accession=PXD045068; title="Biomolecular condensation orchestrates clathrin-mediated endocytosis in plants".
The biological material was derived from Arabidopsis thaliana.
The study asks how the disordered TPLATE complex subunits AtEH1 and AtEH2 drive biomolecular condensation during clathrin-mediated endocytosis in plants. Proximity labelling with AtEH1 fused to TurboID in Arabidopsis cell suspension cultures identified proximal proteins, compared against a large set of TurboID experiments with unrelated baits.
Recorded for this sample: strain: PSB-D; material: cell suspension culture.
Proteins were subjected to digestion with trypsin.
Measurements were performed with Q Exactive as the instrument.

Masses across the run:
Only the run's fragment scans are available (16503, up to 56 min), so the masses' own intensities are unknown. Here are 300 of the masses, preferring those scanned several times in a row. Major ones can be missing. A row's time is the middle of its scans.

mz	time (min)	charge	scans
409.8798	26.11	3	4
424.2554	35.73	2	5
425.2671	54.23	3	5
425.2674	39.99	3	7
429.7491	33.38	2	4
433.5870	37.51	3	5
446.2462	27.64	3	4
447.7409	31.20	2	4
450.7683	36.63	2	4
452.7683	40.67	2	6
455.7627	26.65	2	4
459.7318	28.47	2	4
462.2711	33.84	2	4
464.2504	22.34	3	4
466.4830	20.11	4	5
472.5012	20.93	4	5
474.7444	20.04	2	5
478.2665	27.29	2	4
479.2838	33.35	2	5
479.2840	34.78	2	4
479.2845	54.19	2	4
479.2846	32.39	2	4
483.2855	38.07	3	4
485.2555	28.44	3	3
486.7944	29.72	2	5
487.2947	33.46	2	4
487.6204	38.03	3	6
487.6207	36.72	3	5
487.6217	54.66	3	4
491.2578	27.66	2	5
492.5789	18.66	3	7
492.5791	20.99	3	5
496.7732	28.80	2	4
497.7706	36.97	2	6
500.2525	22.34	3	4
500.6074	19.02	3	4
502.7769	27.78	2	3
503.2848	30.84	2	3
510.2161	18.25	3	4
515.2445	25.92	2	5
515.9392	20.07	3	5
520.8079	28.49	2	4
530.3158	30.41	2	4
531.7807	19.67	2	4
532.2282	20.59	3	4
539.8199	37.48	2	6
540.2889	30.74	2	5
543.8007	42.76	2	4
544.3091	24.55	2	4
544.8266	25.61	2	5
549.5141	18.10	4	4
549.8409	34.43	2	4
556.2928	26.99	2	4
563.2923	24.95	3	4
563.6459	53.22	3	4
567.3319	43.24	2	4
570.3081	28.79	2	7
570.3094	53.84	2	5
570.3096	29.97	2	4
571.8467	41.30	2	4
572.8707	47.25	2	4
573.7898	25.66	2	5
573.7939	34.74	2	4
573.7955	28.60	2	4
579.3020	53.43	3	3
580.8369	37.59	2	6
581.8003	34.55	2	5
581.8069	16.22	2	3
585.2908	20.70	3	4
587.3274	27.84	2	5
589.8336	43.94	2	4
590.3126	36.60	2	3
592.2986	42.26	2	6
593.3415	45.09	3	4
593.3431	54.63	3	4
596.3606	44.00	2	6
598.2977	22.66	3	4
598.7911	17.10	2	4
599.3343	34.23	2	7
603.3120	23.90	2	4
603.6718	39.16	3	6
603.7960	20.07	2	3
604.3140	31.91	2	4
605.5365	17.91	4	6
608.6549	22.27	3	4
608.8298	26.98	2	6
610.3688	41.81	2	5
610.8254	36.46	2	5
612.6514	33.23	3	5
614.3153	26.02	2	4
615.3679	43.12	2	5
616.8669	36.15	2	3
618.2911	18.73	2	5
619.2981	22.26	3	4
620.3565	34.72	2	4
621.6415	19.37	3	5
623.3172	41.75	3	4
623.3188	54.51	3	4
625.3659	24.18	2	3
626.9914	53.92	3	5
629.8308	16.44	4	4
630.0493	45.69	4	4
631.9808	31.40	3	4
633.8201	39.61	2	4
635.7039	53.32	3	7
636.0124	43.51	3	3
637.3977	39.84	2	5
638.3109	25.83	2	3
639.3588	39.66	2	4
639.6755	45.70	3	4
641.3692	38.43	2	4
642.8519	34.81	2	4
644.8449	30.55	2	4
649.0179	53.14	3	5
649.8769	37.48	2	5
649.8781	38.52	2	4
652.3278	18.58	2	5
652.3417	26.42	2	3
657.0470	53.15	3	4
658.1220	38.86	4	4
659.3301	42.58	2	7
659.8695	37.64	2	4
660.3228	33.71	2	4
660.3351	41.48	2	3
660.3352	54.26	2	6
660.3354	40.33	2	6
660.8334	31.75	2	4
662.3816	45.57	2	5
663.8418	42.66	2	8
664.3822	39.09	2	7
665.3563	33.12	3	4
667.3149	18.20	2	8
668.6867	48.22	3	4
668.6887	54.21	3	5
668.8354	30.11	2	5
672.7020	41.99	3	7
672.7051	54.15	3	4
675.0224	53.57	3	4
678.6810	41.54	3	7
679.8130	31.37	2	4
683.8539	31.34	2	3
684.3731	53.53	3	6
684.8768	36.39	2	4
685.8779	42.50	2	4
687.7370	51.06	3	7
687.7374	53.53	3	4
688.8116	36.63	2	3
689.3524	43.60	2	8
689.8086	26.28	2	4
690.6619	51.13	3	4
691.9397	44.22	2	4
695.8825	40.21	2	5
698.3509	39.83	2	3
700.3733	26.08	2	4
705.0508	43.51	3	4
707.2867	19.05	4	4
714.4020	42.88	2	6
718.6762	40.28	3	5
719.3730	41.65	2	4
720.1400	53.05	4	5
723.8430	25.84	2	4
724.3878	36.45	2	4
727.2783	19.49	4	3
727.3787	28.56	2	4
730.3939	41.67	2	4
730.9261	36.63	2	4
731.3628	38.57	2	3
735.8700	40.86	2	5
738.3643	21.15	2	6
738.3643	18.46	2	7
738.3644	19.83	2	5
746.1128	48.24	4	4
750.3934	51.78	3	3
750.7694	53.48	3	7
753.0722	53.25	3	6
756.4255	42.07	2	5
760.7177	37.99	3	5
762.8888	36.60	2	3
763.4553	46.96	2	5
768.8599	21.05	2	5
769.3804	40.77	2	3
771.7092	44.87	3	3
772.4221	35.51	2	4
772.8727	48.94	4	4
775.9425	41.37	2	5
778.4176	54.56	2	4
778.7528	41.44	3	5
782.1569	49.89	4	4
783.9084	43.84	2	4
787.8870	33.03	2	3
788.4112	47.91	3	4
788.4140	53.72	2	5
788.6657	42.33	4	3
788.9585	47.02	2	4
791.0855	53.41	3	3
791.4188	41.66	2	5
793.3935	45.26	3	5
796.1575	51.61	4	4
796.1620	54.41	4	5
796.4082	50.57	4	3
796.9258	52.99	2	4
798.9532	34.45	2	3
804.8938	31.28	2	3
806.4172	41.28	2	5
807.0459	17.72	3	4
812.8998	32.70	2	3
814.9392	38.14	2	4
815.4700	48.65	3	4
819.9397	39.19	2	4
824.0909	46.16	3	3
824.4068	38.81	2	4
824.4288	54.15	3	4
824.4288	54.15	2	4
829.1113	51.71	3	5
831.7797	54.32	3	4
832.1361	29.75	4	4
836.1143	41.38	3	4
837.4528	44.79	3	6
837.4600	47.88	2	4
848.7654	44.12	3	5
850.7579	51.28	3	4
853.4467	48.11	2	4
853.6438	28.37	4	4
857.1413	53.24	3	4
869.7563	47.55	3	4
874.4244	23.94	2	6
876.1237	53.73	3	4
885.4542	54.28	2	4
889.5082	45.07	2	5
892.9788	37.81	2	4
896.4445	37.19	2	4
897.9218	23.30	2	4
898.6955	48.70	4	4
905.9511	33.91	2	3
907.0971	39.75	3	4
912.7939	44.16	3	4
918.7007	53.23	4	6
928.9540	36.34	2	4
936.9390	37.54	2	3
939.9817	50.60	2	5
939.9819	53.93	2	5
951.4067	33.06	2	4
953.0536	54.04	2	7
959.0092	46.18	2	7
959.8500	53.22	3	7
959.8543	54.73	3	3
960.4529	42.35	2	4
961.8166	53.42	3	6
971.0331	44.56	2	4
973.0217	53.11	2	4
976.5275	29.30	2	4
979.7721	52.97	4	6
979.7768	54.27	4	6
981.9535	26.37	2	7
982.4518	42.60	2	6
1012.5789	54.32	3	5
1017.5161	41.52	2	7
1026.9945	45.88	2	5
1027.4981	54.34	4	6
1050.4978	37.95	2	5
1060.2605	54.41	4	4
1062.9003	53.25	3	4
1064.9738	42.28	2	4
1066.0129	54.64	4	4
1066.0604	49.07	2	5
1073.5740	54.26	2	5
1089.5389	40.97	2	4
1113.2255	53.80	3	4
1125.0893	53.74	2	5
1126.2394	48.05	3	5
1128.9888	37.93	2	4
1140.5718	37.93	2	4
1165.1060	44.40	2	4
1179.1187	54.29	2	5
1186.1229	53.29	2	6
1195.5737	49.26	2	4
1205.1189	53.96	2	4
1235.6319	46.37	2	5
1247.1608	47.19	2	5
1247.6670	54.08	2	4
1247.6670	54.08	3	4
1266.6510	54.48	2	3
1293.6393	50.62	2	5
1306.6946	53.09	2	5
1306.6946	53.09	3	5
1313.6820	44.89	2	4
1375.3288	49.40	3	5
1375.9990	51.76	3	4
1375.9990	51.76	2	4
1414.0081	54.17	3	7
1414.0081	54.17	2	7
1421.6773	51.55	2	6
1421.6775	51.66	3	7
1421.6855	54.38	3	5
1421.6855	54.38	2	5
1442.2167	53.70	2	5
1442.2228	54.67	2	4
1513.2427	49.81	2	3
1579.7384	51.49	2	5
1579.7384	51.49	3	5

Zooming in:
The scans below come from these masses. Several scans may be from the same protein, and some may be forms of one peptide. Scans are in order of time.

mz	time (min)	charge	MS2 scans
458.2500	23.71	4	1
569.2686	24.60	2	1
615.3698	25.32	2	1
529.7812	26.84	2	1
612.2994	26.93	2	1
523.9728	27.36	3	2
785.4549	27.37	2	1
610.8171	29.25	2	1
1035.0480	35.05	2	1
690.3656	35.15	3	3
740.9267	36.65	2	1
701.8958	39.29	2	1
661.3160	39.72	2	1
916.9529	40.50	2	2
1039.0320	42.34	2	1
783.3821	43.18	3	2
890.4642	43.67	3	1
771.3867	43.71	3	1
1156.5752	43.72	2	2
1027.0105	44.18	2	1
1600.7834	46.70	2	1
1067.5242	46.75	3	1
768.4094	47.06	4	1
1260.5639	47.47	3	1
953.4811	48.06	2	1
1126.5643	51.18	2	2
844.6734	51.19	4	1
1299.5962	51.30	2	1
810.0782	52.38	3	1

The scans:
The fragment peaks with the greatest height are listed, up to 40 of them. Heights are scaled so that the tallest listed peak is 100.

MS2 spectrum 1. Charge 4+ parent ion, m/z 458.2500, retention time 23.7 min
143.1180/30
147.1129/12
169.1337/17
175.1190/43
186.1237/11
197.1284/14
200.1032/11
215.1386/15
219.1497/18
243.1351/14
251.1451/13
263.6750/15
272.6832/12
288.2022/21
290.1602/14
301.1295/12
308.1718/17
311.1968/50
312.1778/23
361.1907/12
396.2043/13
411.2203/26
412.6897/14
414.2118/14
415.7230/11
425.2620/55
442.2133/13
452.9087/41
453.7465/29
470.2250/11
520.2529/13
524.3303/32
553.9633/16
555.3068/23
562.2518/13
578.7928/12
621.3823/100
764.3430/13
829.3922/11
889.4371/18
Annotation: a2 at 143.1180; internal PV-CO at 169.1337; y1 at 175.1190; internal PV at 197.1284; b3-H2O at 290.1602; internal HY at 301.1295; b3 at 308.1718; y5 2+ at 311.1968; y2 at 312.1778; b6 2+ at 361.1907; internal LHY at 414.2118; y14 4+ at 415.7230; y3 at 425.2620; prec-H2O 4+ at 453.7465; y4 at 524.3303; y14 3+ at 553.9633; y10 2+ at 555.3068; y5 at 621.3823
Proposed peptides:
#1 GLHYLHTGDSKPVIHR (confidence 0.99)

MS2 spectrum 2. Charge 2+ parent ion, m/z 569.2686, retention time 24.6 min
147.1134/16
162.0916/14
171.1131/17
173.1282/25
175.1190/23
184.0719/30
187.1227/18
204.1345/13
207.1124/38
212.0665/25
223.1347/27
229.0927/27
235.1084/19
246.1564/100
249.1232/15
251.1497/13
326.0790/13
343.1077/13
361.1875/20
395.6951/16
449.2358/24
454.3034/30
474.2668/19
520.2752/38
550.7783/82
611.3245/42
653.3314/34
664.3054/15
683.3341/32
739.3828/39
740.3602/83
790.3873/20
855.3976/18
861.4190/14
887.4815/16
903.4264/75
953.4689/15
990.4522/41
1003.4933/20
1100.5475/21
Annotation: y1 at 147.1134; y2 at 204.1345; a2 at 207.1124; b2 at 235.1084; y5 at 449.2358; y6 at 520.2752; y7 at 683.3341; y8 at 740.3602; y9 at 903.4264; y10 at 990.4522
Proposed peptides:
#1 FSYGYASSAGK (confidence 0.90)

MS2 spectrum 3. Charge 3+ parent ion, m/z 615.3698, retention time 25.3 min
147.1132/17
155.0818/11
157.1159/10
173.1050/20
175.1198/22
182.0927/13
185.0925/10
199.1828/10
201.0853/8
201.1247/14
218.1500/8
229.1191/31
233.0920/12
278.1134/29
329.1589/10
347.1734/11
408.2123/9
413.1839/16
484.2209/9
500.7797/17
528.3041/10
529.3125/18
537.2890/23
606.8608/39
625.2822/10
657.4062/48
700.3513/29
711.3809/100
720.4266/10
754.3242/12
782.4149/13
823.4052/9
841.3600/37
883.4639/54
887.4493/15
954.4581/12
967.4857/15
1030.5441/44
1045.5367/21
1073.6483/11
Annotation: no assignments
Proposed peptides: no confident match

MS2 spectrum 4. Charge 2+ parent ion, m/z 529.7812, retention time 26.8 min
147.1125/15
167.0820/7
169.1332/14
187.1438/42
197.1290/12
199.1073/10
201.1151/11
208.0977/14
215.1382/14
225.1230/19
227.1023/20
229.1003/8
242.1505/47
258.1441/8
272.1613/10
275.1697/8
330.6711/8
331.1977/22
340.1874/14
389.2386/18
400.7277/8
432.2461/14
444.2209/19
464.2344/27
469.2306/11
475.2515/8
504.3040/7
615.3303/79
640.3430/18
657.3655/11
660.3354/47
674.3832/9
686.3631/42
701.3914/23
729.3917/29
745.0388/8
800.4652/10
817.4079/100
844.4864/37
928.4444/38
Annotation: y1 at 147.1125; internal PE-CO at 199.1073; b2-NH3 at 225.1230; internal PE at 227.1023; b2 at 242.1505; y2-H2O at 258.1441; internal PEL at 340.1874; y3 at 389.2386; b4 at 444.2209; y8-H2O 2+ at 464.2344; y5 at 615.3303; y6 at 686.3631; y7 at 817.4079; y8-NH3 at 928.4444
Proposed peptides:
#1 LQMAPELEK (confidence 0.99)

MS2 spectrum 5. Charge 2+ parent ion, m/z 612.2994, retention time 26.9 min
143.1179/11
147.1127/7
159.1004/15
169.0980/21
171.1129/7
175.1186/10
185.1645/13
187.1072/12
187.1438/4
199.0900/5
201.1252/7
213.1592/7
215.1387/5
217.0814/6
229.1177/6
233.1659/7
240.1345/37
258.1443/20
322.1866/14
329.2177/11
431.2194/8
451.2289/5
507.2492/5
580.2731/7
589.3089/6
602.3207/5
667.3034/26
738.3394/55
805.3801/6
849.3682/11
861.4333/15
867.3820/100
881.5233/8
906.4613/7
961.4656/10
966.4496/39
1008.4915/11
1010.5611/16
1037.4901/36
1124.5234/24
Annotation: internal AV-CO at 143.1179; b2-H2O at 169.0980; internal AV at 171.1129; y1 at 175.1186; b2 at 187.1072; internal SE at 217.0814; internal VE at 229.1177; b3-H2O at 240.1345; b3 at 258.1443; y2 at 322.1866; y3 at 451.2289; y4 at 580.2731; y5 at 667.3034; y6 at 738.3394; y7-H2O at 849.3682; y7 at 867.3820; y8 at 966.4496; y9 at 1037.4901; y10 at 1124.5234
Proposed peptides:
#1 VSAVEASEEFR (confidence 0.99)

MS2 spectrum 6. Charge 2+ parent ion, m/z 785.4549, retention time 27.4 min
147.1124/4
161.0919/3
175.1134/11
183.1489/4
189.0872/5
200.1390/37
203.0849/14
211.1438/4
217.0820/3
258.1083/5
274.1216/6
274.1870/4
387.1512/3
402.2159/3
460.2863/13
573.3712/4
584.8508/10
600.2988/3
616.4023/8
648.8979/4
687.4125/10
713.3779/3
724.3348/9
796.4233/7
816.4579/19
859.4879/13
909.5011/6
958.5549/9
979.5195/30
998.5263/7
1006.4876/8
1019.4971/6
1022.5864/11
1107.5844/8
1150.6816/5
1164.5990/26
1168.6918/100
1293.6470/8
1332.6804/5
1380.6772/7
Annotation: y1 at 147.1124; b2 at 203.0849; b3 at 274.1216; b4 at 402.2159; y11 2+ at 584.8508; y5 at 616.4023; y12 2+ at 648.8979; y8 at 859.4879; y9 at 958.5549; y11-H2O at 1150.6816; y11 at 1168.6918
Proposed peptides:
#1 AMAKPIVGADKDLLK (confidence 0.99)

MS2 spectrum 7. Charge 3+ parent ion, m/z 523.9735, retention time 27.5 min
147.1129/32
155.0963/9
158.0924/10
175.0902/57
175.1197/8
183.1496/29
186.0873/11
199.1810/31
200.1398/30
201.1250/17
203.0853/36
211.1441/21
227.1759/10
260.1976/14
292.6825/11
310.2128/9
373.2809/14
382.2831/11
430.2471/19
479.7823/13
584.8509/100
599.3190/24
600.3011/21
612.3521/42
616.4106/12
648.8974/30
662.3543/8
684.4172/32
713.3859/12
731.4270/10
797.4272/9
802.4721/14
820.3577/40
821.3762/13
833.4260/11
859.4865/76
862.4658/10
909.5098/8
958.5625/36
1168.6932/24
The same neutral mass as scan 6, in a different charge state and at about the same time. Recurring here: scan 6's b2, y1, y8, y9, y11, y11 2+ and y12 2+.
Annotation: y1 at 147.1129; a2 at 175.0902; internal PI-CO at 183.1496; internal LL-CO at 199.1810; internal AK at 200.1398; b2 at 203.0853; internal PI at 211.1441; internal LL at 227.1759; y2 at 260.1976; internal PIV at 310.2128; y3 at 373.2809; y8 2+ at 430.2471; y9 2+ at 479.7823; y11 2+ at 584.8509; b12 2+ at 599.3190; b6 at 612.3521; y12 2+ at 648.8974; y13 2+ at 684.4172; y6 at 731.4270; y7 at 802.4721; y8 at 859.4865; y9 at 958.5625; y11 at 1168.6932
Proposed peptides:
#1 AMAKPIVGADKDLLK (confidence 0.99)

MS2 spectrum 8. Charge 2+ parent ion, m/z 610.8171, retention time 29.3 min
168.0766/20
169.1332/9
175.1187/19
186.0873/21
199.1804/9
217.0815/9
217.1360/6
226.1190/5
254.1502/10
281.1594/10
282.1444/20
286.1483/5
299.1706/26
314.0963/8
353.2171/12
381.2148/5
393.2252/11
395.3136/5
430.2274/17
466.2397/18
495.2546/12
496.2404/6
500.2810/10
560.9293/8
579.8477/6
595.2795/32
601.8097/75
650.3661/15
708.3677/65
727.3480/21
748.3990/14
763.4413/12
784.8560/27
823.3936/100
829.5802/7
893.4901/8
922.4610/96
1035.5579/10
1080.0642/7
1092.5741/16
Annotation: b2-H2O at 168.0766; y1 at 175.1187; b2 at 186.0873; b3-H2O at 281.1594; b3-NH3 at 282.1444; y2-NH3 at 286.1483; b3 at 299.1706; b4-NH3 at 381.2148; y3 at 466.2397; b5-H2O at 495.2546; b5-NH3 at 496.2404; y4 at 595.2795; prec-H2O 2+ at 601.8097; y5 at 708.3677; y6 at 823.3936; y7 at 922.4610; y9 at 1092.5741
Proposed peptides:
#1 QGIVDIEYQR (confidence 0.99)

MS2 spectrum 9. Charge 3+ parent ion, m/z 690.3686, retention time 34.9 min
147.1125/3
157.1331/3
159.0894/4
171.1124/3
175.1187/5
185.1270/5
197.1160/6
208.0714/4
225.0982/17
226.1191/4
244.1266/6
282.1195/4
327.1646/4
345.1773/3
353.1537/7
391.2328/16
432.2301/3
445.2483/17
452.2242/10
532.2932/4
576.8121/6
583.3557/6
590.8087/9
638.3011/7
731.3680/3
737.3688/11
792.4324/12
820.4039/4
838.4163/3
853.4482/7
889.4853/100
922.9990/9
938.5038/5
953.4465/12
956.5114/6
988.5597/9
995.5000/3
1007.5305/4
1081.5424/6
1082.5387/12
Annotation: internal AI-CO at 157.1331; immonium W at 159.0894; internal AV at 171.1124; y1 at 175.1187; internal AI at 185.1270; b2 at 225.0982; internal DK at 244.1266; b3 at 282.1195; internal PTGA at 327.1646; internal TDK at 345.1773; b4 at 353.1537; y8 2+ at 445.2483; b5 at 452.2242; b11 2+ at 590.8087; b6 at 638.3011; b7 at 737.3688; y7 at 792.4324; b8-H2O at 820.4039; b8 at 838.4163; y8 at 889.4853; y17 2+ at 922.9990; b9 at 953.4465; y9 at 988.5597; b10 at 1081.5424
Proposed peptides:
#1 SHGAVWVTDKVPTGAIQFR (confidence 0.99)

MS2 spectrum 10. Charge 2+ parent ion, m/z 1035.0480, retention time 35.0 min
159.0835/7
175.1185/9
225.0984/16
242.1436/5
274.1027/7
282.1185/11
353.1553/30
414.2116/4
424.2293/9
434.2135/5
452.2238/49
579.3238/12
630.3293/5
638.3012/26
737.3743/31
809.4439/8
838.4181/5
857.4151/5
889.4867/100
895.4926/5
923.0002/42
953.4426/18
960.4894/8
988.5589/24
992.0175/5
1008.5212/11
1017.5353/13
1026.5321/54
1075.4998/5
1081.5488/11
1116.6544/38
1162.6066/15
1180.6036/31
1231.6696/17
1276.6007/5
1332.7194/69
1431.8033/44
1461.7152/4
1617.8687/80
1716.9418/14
The same neutral mass as scan 9, in a different charge state and at about the same time. Recurring here: scan 9's b7, b8, b9, b10, y1, y8, y9 and y17 2+.
Annotation: y1 at 175.1185; b2 at 225.0984; b3 at 282.1185; b4 at 353.1553; internal GAVW at 414.2116; a5 at 424.2293; b5-H2O at 434.2135; b5 at 452.2238; b12-H2O 2+ at 630.3293; b6 at 638.3012; b7 at 737.3743; y14 2+ at 809.4439; b8 at 838.4181; y8 at 889.4867; y17 2+ at 923.0002; b9 at 953.4426; y9 at 988.5589; prec-NH3 2+ at 1026.5321; b10 at 1081.5488; y10 at 1116.6544; b11-H2O at 1162.6066; b11 at 1180.6036; y11 at 1231.6696; y12 at 1332.7194; y13 at 1431.8033; y14 at 1617.8687; y15 at 1716.9418
Proposed peptides:
#1 SHGAVWVTDKVPTGAIQFR (confidence 0.99)

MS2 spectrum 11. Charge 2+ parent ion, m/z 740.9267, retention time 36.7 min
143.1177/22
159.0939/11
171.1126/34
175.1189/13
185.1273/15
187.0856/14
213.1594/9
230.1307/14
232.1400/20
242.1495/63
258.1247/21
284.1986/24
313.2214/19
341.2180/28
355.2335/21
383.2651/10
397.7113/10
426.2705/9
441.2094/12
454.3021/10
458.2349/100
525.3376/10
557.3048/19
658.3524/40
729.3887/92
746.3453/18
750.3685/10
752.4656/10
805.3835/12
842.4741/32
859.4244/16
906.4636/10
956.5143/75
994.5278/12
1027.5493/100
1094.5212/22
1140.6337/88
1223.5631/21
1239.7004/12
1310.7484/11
Annotation: a2 at 143.1177; b2 at 171.1126; y1 at 175.1189; internal LA at 185.1273; internal VL at 213.1594; y2 at 232.1400; b3 at 242.1495; internal AVL at 284.1986; a4 at 313.2214; b4 at 341.2180; internal AVLA at 355.2335; internal VAVL at 383.2651; y4-NH3 at 441.2094; b5 at 454.3021; y4 at 458.2349; b6 at 525.3376; y5 at 557.3048; y6 at 658.3524; y7 at 729.3887; b8 at 752.4656; y8 at 842.4741; y9 at 956.5143; y10 at 1027.5493; y11 at 1140.6337; y12 at 1239.7004; y13 at 1310.7484
Proposed peptides:
#1 AVAVLANLATVPEGR (confidence 0.99)
Likely also present: AWEGMGVEMITEK (2+, m/z 740.84): b2 at 258.1247; y6 at 750.3685; y8 at 906.4636; y10 at 1094.5212; y11 at 1223.5631

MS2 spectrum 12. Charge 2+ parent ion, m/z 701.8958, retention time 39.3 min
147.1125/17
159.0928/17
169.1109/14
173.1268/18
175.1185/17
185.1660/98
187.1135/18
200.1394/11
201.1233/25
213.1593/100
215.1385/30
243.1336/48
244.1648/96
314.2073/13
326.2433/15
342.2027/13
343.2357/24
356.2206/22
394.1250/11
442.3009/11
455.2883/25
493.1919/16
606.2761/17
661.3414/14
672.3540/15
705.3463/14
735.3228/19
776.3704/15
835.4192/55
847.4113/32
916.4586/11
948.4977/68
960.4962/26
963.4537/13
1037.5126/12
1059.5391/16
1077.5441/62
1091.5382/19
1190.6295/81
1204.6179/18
Annotation: y1 at 147.1125; a2 at 185.1660; b2 at 213.1593; internal IE-CO at 215.1385; internal IE at 243.1336; y2 at 244.1648; b3 at 326.2433; internal VIE at 342.2027; y3 at 343.2357; internal YDD at 394.1250; y4 at 442.3009; b4 at 455.2883; internal YDDV at 493.1919; y6 at 672.3540; y7 at 835.4192; y8 at 948.4977; y9-H2O at 1059.5391; y9 at 1077.5441; y10 at 1190.6295
Proposed peptides:
#1 IVIELYDDVVPK (confidence 0.99)
Likely also present: TVLMLADQMINR (2+, m/z 702.88): y1 at 175.1185; b2 at 201.1233; b3 at 314.2073; y5 at 661.3414; y6 at 776.3704; y7 at 847.4113; y8 at 960.4962; y9 at 1091.5382; y10 at 1204.6179

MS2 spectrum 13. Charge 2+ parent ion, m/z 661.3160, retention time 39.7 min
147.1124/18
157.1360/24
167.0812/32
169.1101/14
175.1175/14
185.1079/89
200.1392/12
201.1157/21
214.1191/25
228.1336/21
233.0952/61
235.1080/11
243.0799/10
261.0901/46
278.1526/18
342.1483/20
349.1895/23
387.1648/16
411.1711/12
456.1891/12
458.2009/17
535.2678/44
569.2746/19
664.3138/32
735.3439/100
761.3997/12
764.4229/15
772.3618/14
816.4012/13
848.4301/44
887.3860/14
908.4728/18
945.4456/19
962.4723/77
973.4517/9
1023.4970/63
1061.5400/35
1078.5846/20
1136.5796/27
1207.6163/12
Annotation: y1 at 147.1124; internal NL-CO at 200.1392; internal VN at 214.1191; internal NL at 228.1336; a2 at 233.0952; b2-H2O at 243.0799; b2 at 261.0901; y2 at 278.1526; b3-H2O at 342.1483; y3 at 349.1895; internal AEW at 387.1648; b4-H2O at 456.1891; internal AEWA at 458.2009; y4 at 535.2678; b5-H2O at 569.2746; y5 at 664.3138; y6 at 735.3439; y7 at 848.4301; y8-NH3 at 945.4456; y8 at 962.4723; y9 at 1061.5400
Proposed peptides:
#1 EMVNLAEWAMK (confidence 0.99)

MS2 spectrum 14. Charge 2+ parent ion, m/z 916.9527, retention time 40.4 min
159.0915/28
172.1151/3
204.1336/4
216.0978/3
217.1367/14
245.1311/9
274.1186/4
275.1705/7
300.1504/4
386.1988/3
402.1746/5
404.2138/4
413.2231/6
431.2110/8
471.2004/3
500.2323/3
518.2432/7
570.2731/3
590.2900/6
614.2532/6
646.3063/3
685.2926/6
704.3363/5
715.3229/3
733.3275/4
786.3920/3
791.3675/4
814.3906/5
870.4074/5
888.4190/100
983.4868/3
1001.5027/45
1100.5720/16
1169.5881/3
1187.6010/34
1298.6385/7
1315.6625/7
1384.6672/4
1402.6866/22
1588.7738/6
Annotation: immonium W at 159.0915; y2 at 204.1336; internal SQ at 216.0978; a2 at 217.1367; b2 at 245.1311; internal WS at 274.1186; y3 at 275.1705; y4-H2O at 386.1988; internal WSQ at 402.1746; y4 at 404.2138; b3 at 431.2110; b4-H2O at 500.2323; b4 at 518.2432; y5 at 590.2900; internal PSNWE at 614.2532; b5 at 646.3063; internal PSNWEA at 685.2926; y6 at 704.3363; b6-H2O at 715.3229; b6 at 733.3275; y7 at 791.3675; b7-H2O at 814.3906; y8-H2O at 870.4074; y8 at 888.4190; y9-H2O at 983.4868; y9 at 1001.5027; y10 at 1100.5720; y11-H2O at 1169.5881; y11 at 1187.6010; y12-NH3 at 1298.6385; y12 at 1315.6625; y13 at 1402.6866; y14 at 1588.7738
Proposed peptides:
#1 MIWSQSVLPSNWEAGK (confidence 0.99)

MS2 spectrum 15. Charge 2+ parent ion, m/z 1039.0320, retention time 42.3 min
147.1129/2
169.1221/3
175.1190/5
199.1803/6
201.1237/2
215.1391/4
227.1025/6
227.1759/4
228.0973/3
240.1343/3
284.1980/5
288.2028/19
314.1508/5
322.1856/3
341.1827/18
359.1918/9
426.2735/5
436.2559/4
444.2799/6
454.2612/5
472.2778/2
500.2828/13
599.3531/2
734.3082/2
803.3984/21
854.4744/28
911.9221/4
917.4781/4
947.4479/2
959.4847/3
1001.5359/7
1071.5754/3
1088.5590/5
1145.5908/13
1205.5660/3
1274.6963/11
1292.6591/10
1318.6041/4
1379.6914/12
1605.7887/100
Annotation: y1 at 175.1190; internal SI at 201.1237; b2 at 215.1391; internal PE at 227.1025; y2 at 288.2028; b4-H2O at 341.1827; b4 at 359.1918; a5 at 444.2799; b5-H2O at 454.2612; b5 at 472.2778; y4 at 500.2828; y5 at 599.3531; y15 2+ at 803.3984; y8 at 854.4744; y9 at 1001.5359; y10 at 1088.5590; y11 at 1145.5908; y12 at 1292.6591; y13 at 1379.6914; y15 at 1605.7887
Proposed peptides:
#1 LTGSIPESFGSFPGTVPDLR (confidence 0.99)

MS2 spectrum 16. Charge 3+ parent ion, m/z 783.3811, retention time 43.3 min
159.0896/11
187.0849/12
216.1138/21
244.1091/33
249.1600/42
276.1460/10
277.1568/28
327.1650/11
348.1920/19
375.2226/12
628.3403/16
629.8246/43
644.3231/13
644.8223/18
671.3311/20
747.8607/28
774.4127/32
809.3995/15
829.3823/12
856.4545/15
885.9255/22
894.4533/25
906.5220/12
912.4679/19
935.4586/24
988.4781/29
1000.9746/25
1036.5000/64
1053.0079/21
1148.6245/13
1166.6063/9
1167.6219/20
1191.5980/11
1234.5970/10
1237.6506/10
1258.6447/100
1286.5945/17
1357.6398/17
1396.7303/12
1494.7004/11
Annotation: a2 at 249.1600; b2 at 277.1568; b3 at 348.1920; y5 at 671.3311; y14 2+ at 747.8607; y15 2+ at 829.3823; y16 2+ at 885.9255; y8 at 912.4679; y17 2+ at 935.4586; y18 2+ at 1000.9746; y19 2+ at 1036.5000; b11 at 1234.5970; y12 at 1286.5945; y13 at 1357.6398; y14 at 1494.7004
Proposed peptides:
#1 YLAMVLYHAGDMAGAIMQQHK (confidence 0.99)

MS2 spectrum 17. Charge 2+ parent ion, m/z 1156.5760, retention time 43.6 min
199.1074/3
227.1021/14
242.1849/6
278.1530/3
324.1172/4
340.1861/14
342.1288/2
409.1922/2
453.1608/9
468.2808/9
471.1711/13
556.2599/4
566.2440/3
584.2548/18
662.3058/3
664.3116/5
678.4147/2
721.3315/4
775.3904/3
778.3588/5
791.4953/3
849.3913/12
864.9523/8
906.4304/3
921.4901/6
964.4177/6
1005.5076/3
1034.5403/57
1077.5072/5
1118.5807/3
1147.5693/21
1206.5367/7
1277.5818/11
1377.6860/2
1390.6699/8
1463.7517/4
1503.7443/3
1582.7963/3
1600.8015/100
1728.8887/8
Annotation: internal PE-CO at 199.1074; internal PE at 227.1021; internal LK at 242.1849; y2 at 278.1530; b3-H2O at 324.1172; internal PEL at 340.1861; b3 at 342.1288; y3 at 409.1922; b4-H2O at 453.1608; internal PELK at 468.2808; b4 at 471.1711; a5 at 556.2599; b5-H2O at 566.2440; b5 at 584.2548; y6 at 664.3116; internal PELKPI at 678.4147; y7 at 721.3315; y8 at 778.3588; y9 at 849.3913; y17 2+ at 864.9523; y18 2+ at 921.4901; y10 at 964.4177; y20 2+ at 1034.5403; y11 at 1077.5072; prec-H2O 2+ at 1147.5693; y12 at 1206.5367; y13 at 1277.5818; y14 at 1390.6699; b13 at 1463.7517; y15 at 1503.7443; y16-H2O at 1582.7963; y16 at 1600.8015; y17 at 1728.8887
Proposed peptides:
#1 EDPELKPILAEIDAGGPSAMMK (confidence 0.99)

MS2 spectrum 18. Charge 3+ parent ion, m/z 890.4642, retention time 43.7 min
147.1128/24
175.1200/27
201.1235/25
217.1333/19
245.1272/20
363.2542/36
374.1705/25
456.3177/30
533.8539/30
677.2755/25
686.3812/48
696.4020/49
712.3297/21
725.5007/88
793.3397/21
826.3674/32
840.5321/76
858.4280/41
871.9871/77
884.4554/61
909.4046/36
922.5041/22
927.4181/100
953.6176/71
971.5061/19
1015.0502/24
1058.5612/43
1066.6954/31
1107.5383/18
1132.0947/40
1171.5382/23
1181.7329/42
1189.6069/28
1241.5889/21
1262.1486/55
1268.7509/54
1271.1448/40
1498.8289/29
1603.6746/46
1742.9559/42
Annotation: y1 at 147.1128; internal PF-CO at 217.1333; internal PF at 245.1272; y6 2+ at 363.2542; internal PFE at 374.1705; y4 at 456.3177; y9 2+ at 533.8539; internal PFETSD at 677.2755; b6 at 712.3297; y6 at 725.5007; b14-H2O 2+ at 793.3397; b7 at 826.3674; y7 at 840.5321; y15 2+ at 871.9871; prec-H2O 3+ at 884.4554; b8-H2O at 909.4046; y16 2+ at 922.5041; b8 at 927.4181; y8 at 953.6176; y18 2+ at 1015.0502; y19 2+ at 1058.5612; y9 at 1066.6954; b19 2+ at 1107.5383; y20 2+ at 1132.0947; b10 at 1171.5382; y10 at 1181.7329; y21 2+ at 1189.6069; b22 2+ at 1262.1486; y11 at 1268.7509; y22 2+ at 1271.1448; y13 at 1498.8289; b14 at 1603.6746; y15 at 1742.9559
Proposed peptides:
#1 KYDFSANTPFETSDILDLRPVIK (confidence 0.99)

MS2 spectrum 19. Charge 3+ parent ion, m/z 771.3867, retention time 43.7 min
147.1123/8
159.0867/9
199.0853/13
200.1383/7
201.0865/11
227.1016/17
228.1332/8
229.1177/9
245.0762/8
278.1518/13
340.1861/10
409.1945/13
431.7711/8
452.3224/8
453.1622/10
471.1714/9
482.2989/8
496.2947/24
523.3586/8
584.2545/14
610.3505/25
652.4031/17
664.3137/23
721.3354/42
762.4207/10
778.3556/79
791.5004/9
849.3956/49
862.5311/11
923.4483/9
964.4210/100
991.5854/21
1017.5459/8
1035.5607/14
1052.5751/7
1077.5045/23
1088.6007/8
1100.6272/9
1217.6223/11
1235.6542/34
Same neutral mass as scan 17, at another charge and at about the same time. The peaks in common include that scan's y2, y3, y6, y7, y8, y9, y10 and y11.
Annotation: y1 at 147.1123; internal AE at 201.0865; internal PE at 227.1016; internal ID at 229.1177; b2 at 245.0762; y2 at 278.1518; internal PEL at 340.1861; y3 at 409.1945; internal LKPI at 452.3224; b4-H2O at 453.1622; b4 at 471.1714; b5 at 584.2545; y6 at 664.3137; y7 at 721.3354; y8 at 778.3556; y9 at 849.3956; y10 at 964.4210; b9 at 1035.5607; y11 at 1077.5045; b10-H2O at 1088.6007; b11 at 1235.6542
Proposed peptides:
#1 EDPELKPILAEIDAGGPSAMMK (confidence 0.99)

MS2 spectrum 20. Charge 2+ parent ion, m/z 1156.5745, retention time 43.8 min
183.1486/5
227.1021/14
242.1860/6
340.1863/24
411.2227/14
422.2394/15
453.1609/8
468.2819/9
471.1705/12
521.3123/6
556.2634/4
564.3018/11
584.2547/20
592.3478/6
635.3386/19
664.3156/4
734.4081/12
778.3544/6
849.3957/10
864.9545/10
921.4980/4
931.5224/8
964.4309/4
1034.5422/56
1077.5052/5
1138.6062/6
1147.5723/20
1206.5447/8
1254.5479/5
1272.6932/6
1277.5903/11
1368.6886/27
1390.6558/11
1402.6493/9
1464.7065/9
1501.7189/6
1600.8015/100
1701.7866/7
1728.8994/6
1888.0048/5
The same precursor as scan 17 and at about the same time. Shared peaks include scan 17's y12, y13, y14, y16, y17, y17 2+, y18 2+ and y20 2+.
Annotation: internal PE at 227.1021; internal LK at 242.1860; internal PEL at 340.1863; b4-H2O at 453.1609; internal PELK at 468.2819; b4 at 471.1705; a5 at 556.2634; b5 at 584.2547; y6 at 664.3156; y8 at 778.3544; y9 at 849.3957; y17 2+ at 864.9545; y18 2+ at 921.4980; y10 at 964.4309; y20 2+ at 1034.5422; y11 at 1077.5052; prec-H2O 2+ at 1147.5723; y12 at 1206.5447; y13 at 1277.5903; y14 at 1390.6558; y16 at 1600.8015; y17 at 1728.8994
Proposed peptides:
#1 EDPELKPILAEIDAGGPSAMMK (confidence 0.99)

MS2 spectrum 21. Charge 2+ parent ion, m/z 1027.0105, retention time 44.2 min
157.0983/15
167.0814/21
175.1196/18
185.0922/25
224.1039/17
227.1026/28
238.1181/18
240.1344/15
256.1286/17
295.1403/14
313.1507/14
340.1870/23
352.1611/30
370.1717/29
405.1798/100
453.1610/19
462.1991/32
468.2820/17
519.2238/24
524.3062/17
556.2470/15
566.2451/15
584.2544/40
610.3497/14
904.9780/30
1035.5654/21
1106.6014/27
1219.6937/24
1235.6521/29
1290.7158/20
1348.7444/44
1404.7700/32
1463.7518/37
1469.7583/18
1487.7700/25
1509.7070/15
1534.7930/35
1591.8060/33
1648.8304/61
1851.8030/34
Compared with scan 20, the neutral mass is about 259.13 Da lighter. Shared peaks include that scan's b5. Moved by the same mass, divided by the ion's charge: that scan's y6 to 405.1798 (y4 here), y8 to 519.2238 (y6 here), y17 to 1469.7583 (y15 here), y20 2+ to 904.9780 (y18 2+ here).
Annotation: internal PS-H2O at 167.0814; internal PS at 185.0922; internal PE at 227.1026; internal PSA-H2O at 238.1181; internal PSA at 256.1286; internal GPSA at 313.1507; internal PEL at 340.1870; y4 at 405.1798; b4-H2O at 453.1610; y5 at 462.1991; internal PELK at 468.2820; y6 at 519.2238; internal PILAE at 524.3062; b5-H2O at 566.2451; b5 at 584.2544; y18 2+ at 904.9780; b9 at 1035.5654; b10 at 1106.6014; b11 at 1235.6521; b12 at 1348.7444; b13 at 1463.7518; y15 at 1469.7583; b14 at 1534.7930; b15 at 1591.8060; b16 at 1648.8304
Proposed peptides:
#1 EDPELKPILAEIDAGGPSAM (confidence 0.99)

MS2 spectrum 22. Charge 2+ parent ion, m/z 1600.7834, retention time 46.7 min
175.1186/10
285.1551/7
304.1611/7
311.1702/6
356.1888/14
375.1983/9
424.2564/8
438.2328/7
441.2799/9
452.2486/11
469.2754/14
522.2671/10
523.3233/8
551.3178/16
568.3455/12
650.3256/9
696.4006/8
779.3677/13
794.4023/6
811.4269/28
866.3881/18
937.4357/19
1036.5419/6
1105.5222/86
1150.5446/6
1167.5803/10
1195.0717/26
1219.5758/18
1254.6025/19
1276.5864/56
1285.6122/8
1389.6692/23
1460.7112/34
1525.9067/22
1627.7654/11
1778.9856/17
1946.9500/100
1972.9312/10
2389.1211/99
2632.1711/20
Annotation: y1 at 175.1186; b3 at 285.1551; y2 at 304.1611; b4 at 356.1888; y3 at 375.1983; a5 at 441.2799; b5-NH3 at 452.2486; b5 at 469.2754; y4 at 522.2671; b6-NH3 at 551.3178; b6 at 568.3455; y5 at 650.3256; b7 at 696.4006; y6 at 779.3677; b8-NH3 at 794.4023; b8 at 811.4269; y7 at 866.3881; y8 at 937.4357; b10 at 1036.5419; y10 at 1105.5222; b11-NH3 at 1150.5446; b11 at 1167.5803; y11 at 1219.5758; b12 at 1254.6025; y12 at 1276.5864; y13 at 1389.6692; y14 at 1460.7112; y18 at 1946.9500
Proposed peptides:
#1 LGNALVQDPQMSPFLEALGNPAASEQFAER (confidence 0.99)

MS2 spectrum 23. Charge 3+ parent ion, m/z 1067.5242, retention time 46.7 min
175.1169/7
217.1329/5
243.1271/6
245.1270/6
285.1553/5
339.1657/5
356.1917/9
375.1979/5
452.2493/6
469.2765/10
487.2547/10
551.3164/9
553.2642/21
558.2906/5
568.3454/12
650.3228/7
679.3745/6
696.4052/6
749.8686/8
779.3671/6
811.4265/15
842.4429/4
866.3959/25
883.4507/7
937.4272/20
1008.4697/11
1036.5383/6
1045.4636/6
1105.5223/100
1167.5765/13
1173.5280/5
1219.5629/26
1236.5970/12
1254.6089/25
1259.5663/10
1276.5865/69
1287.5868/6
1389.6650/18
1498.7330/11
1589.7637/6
Same neutral mass as scan 22, at another charge and at about the same time. Shared peaks include that scan's y5, y6, y7, y8, y10, y11, y12 and y13.
Annotation: y1 at 175.1169; internal PF-CO at 217.1329; internal PF at 245.1270; b3 at 285.1553; b4-NH3 at 339.1657; b4 at 356.1917; y3 at 375.1979; b5-NH3 at 452.2493; b5 at 469.2765; internal PFLE at 487.2547; b6-NH3 at 551.3164; y10 2+ at 553.2642; internal PFLEA at 558.2906; b6 at 568.3454; y5 at 650.3228; b7-NH3 at 679.3745; b7 at 696.4052; y6 at 779.3671; b8 at 811.4265; y7 at 866.3959; y8 at 937.4272; y9 at 1008.4697; b10 at 1036.5383; y10 at 1105.5223; b11 at 1167.5765; y11 at 1219.5629; b12-H2O at 1236.5970; b12 at 1254.6089; y12-NH3 at 1259.5663; y12 at 1276.5865; y13 at 1389.6650; b14 at 1498.7330; y15 at 1589.7637
Proposed peptides:
#1 LGNALVQDPQMSPFLEALGNPAASEQFAER (confidence 0.99)

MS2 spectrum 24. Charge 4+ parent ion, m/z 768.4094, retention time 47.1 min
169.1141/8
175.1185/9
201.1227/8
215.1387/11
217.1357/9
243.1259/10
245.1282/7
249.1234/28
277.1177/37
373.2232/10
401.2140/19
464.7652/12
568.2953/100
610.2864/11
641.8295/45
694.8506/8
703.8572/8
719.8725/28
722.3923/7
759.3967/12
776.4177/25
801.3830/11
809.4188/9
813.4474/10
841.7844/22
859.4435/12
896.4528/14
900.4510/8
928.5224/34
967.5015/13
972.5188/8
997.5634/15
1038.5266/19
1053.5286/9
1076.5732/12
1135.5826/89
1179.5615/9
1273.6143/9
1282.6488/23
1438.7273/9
Annotation: y1 at 175.1185; internal PF at 245.1282; a2 at 249.1234; b2 at 277.1177; internal PFK at 373.2232; y3 at 401.2140; y11 2+ at 568.2953; y12 2+ at 641.8295; b12-H2O 2+ at 694.8506; b12 2+ at 703.8572; y14 2+ at 719.8725; y6 at 722.3923; y15 2+ at 776.4177; y7 at 809.4188; y23 3+ at 841.7844; y8 at 896.4528; y9 at 967.5015; y10 at 1038.5266; y11 at 1135.5826; y12 at 1282.6488; y14 at 1438.7273
Proposed peptides:
#1 FELGTPFKPFNQLLGVFPAASSHALPER (confidence 0.99)

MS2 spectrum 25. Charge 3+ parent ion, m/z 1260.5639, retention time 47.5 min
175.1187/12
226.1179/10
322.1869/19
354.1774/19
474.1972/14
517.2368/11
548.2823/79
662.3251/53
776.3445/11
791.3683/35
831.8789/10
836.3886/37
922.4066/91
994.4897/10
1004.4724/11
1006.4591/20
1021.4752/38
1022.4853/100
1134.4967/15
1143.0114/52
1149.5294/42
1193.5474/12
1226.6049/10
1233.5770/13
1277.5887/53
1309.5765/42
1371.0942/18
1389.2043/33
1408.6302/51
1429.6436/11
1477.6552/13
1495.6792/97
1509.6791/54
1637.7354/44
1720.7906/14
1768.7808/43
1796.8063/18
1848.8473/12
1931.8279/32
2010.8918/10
Annotation: y1 at 175.1187; y3 2+ at 226.1179; y2 at 322.1869; internal PQQ at 354.1774; internal PNFD at 474.1972; internal PQQY at 517.2368; y4 at 548.2823; y5 at 662.3251; y6 at 791.3683; y7 at 922.4066; a11 at 994.4897; b11-H2O at 1004.4724; b19 2+ at 1006.4591; y8 at 1021.4752; b11 at 1022.4853; y18-NH3 2+ at 1134.4967; y18 2+ at 1143.0114; y9 at 1149.5294; b13 at 1233.5770; y10 at 1277.5887; b25-H2O 2+ at 1371.0942; y11 at 1408.6302; b26 2+ at 1429.6436; b15-H2O at 1477.6552; b15 at 1495.6792; y12 at 1509.6791; y13 at 1637.7354; b17 at 1720.7906; y14 at 1768.7808; b18 at 1848.8473; y15 at 1931.8279
Proposed peptides:
#1 SVPTGSHEGGLPNFDPQQYMQTMQQVMENPEFR (confidence 0.99)

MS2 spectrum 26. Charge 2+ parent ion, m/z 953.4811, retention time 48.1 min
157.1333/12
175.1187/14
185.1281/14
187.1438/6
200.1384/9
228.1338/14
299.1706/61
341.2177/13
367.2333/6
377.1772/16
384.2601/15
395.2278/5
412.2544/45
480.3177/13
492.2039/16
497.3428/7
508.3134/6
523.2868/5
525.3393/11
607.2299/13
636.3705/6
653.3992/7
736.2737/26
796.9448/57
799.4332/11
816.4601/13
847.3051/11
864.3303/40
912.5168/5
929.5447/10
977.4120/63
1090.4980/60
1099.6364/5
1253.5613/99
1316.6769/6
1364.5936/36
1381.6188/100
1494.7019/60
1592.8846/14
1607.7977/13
Annotation: a2 at 157.1333; y1 at 175.1187; b2 at 185.1281; internal LN-CO at 200.1384; internal LN at 228.1338; b3 at 299.1706; internal LNL at 341.2177; y3 at 377.1772; a4 at 384.2601; b4-NH3 at 395.2278; b4 at 412.2544; y4 at 492.2039; a5 at 497.3428; b5-NH3 at 508.3134; b5 at 525.3393; y5 at 607.2299; b6-NH3 at 636.3705; b6 at 653.3992; y6 at 736.2737; b7-NH3 at 799.4332; b7 at 816.4601; y7-NH3 at 847.3051; y7 at 864.3303; b8-NH3 at 912.5168; b8 at 929.5447; y8 at 977.4120; y9 at 1090.4980; y10 at 1253.5613; y11-NH3 at 1364.5936; y11 at 1381.6188; y12 at 1494.7019; y13 at 1607.7977
Proposed peptides:
#1 ALNLLQYLLQEDDSDR (confidence 0.99)

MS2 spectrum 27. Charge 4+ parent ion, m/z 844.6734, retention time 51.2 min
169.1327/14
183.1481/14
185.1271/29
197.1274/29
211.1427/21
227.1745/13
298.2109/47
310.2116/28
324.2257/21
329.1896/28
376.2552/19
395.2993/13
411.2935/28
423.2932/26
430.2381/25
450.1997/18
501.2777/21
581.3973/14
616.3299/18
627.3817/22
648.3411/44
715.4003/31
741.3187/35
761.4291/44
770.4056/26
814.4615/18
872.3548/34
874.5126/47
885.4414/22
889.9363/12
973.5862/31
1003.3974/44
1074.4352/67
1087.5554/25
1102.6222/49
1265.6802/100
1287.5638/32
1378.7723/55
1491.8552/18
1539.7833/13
Annotation: b2 at 185.1271; b3 at 298.2109; b4 at 411.2935; y4 at 450.1997; b6 at 581.3973; y6 at 741.3187; y7 at 872.3548; y8 at 1003.3974; y9 at 1074.4352
Proposed peptides:
#1 ALLLLGLSSGPDHPDVAATFINVAMMYQDMGK (confidence 0.90)

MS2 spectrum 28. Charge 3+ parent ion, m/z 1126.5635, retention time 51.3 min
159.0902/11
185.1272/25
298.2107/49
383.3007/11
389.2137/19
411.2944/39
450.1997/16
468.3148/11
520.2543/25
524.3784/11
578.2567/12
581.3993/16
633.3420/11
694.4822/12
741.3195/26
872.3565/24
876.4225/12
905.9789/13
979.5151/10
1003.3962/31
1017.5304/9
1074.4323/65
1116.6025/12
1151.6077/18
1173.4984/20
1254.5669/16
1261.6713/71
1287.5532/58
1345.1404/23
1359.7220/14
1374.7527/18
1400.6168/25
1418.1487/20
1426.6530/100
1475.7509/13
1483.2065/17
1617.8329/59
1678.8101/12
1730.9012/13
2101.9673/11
Annotation: b2 at 185.1272; b3 at 298.2107; a4 at 383.3007; b4 at 411.2944; y4 at 450.1997; b5 at 524.3784; y5 at 578.2567; b6 at 581.3993; b7 at 694.4822; y6 at 741.3195; y7 at 872.3565; b19-H2O 2+ at 905.9789; b20-H2O 2+ at 979.5151; y8 at 1003.3962; y9 at 1074.4323; b23 2+ at 1151.6077; y10 at 1173.4984; y23 2+ at 1254.5669; y11 at 1287.5532; y12 at 1400.6168; y27-NH3 2+ at 1418.1487; y27 2+ at 1426.6530; y28 2+ at 1483.2065; y19 at 2101.9673
Proposed peptides:
#1 ALLLLGLSSGPDHPDVAATFINVAMMYQDMGK at M+2 (confidence 0.99)

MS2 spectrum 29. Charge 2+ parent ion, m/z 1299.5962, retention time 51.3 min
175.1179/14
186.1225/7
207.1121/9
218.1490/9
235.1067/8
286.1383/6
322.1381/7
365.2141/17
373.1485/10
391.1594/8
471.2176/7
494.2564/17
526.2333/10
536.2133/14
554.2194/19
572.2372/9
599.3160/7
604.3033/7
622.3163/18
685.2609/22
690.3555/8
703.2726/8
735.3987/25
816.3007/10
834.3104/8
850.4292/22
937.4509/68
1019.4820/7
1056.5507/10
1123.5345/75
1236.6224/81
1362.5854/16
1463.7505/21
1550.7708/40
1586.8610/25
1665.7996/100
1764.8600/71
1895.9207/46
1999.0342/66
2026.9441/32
Annotation: a2 at 207.1121; y2 at 218.1490; b2 at 235.1067; b3 at 322.1381; y3 at 365.2141; b4-H2O at 391.1594; y4 at 494.2564; b5-H2O at 554.2194; b5 at 572.2372; y5-H2O at 604.3033; y5 at 622.3163; b6-H2O at 685.2609; b6 at 703.2726; y6 at 735.3987; b7-H2O at 816.3007; b7 at 834.3104; y7 at 850.4292; y8 at 937.4509; y9 at 1123.5345; y10 at 1236.6224; b12 at 1362.5854; y12 at 1463.7505; y13 at 1550.7708; y14 at 1665.7996; y15 at 1764.8600; y16 at 1895.9207; y17 at 2026.9441
Proposed peptides:
#1 SFSSYMMVDSNILWSDIQEFAK (confidence 0.99)

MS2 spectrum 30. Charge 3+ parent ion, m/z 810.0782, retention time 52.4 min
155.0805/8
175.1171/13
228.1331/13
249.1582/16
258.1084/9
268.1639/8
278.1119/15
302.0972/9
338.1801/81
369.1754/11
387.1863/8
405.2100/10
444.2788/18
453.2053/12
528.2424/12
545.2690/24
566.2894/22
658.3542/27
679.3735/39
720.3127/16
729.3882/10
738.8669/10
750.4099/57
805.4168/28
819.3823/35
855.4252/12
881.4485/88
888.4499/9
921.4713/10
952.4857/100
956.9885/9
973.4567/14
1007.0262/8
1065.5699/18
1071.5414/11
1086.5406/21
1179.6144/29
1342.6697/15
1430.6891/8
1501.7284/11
Annotation: internal PG at 155.0805; y1 at 175.1171; internal NL at 228.1331; a2 at 249.1582; internal QE at 258.1084; internal PGL at 268.1639; internal YN at 278.1119; y2 at 338.1801; internal DVPG at 369.1754; b3 at 405.2100; y3 at 453.2053; internal PGLYN at 545.2690; y4 at 566.2894; internal PGLYNL at 658.3542; y5 at 679.3735; b6 at 720.3127; y6 at 750.4099; y14 2+ at 805.4168; b7 at 819.3823; y7 at 881.4485; y8 at 952.4857; b9 at 973.4567; y9 at 1065.5699; b10 at 1086.5406; y10 at 1179.6144; y11 at 1342.6697
Proposed peptides:
#1 LYQEADVPGLYNLAMAIIDYR (confidence 0.99)
Likely also present: EDGIVAGVALADMIFEHVDPSLK (3+, m/z 809.41): b3 at 302.0972; y4 at 444.2788; y9 at 1071.5414; y12 at 1430.6891; y13 at 1501.7284

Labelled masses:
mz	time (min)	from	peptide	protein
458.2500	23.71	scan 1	GLHYLHTGDSKPVIHR	HERK1
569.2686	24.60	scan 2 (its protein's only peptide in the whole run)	FSYGYASSAGK	At5g10740 (or a close relative) (rests on one peptide)
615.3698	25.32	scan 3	unlabelled	-
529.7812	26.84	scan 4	LQMAPELEK	FDH1
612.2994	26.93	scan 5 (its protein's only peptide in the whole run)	VSAVEASEEFR	AT5g58950/k19m22_150 (Q8W0Z2) (rests on one peptide)
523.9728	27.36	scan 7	AMAKPIVGADKDLLK	EXLA1
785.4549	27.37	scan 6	AMAKPIVGADKDLLK	EXLA1
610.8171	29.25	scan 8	QGIVDIEYQR	EXLA1
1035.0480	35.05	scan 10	SHGAVWVTDKVPTGAIQFR	EXLA1
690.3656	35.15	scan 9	SHGAVWVTDKVPTGAIQFR	EXLA1
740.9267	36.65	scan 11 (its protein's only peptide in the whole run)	AVAVLANLATVPEGR	RING-type E3 ubiquitin transferase (A0A178VUN3) (rests on one peptide)
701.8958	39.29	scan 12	IVIELYDDVVPK	CYP40
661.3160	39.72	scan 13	EMVNLAEWAMK	HERK1 (or a close relative)
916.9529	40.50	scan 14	MIWSQSVLPSNWEAGK	EXLA1
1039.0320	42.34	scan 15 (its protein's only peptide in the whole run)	LTGSIPESFGSFPGTVPDLR	PGIP1 (rests on one peptide)
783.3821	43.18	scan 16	YLAMVLYHAGDMAGAIMQQHK	FMT
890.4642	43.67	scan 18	KYDFSANTPFETSDILDLRPVIK	FMT
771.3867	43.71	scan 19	EDPELKPILAEIDAGGPSAMMK	AKR2B
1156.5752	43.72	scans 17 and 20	EDPELKPILAEIDAGGPSAMMK	AKR2B
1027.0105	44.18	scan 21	EDPELKPILAEIDAGGPSAM	AKR2B
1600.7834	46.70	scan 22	LGNALVQDPQMSPFLEALGNPAASEQFAER	AKR2B
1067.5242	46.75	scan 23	LGNALVQDPQMSPFLEALGNPAASEQFAER	AKR2B
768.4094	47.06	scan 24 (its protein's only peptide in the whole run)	FELGTPFKPFNQLLGVFPAASSHALPER	XRN3 (rests on one peptide)
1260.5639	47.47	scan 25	SVPTGSHEGGLPNFDPQQYMQTMQQVMENPEFR	AKR2B
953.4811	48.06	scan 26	ALNLLQYLLQEDDSDR	F3L24.22
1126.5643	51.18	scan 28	ALLLLGLSSGPDHPDVAATFINVAMMYQDMGK at M+2	FMT
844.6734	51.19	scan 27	ALLLLGLSSGPDHPDVAATFINVAMMYQDMGK	FMT
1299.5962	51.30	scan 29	SFSSYMMVDSNILWSDIQEFAK	FMT
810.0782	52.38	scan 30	LYQEADVPGLYNLAMAIIDYR	FMT

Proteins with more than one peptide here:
- Scans 1 and 13: 2 peptides of Receptor-like protein kinase HERK 1 (HERK1, Q9LX66). These scans cover residues 593-608 and 693-703 of its 830 residues. 1 of the peptides could also come from a close relative.
- Scans 6, 7, 8, 9, 10 and 14: 4 peptides of Expansin-like A1 (EXLA1, Q9LZT4). These scans cover residues 115-139, 196-214 and 225-240 of its 265 residues.
- Scans 16, 18, 27, 28, 29 and 30: 5 peptides of Clustered mitochondria protein (FMT, F4J5S1). These scans cover residues 551-571, 937-958, 994-1016, 1072-1092 and 1135-1166 of its 1407 residues.
- Scans 17, 19, 20, 21, 22, 23 and 25: 4 peptides of Ankyrin repeat domain-containing protein 2B (AKR2B, Q29Q26). These scans cover residues 88-120, 126-155 and 161-182 of its 344 residues.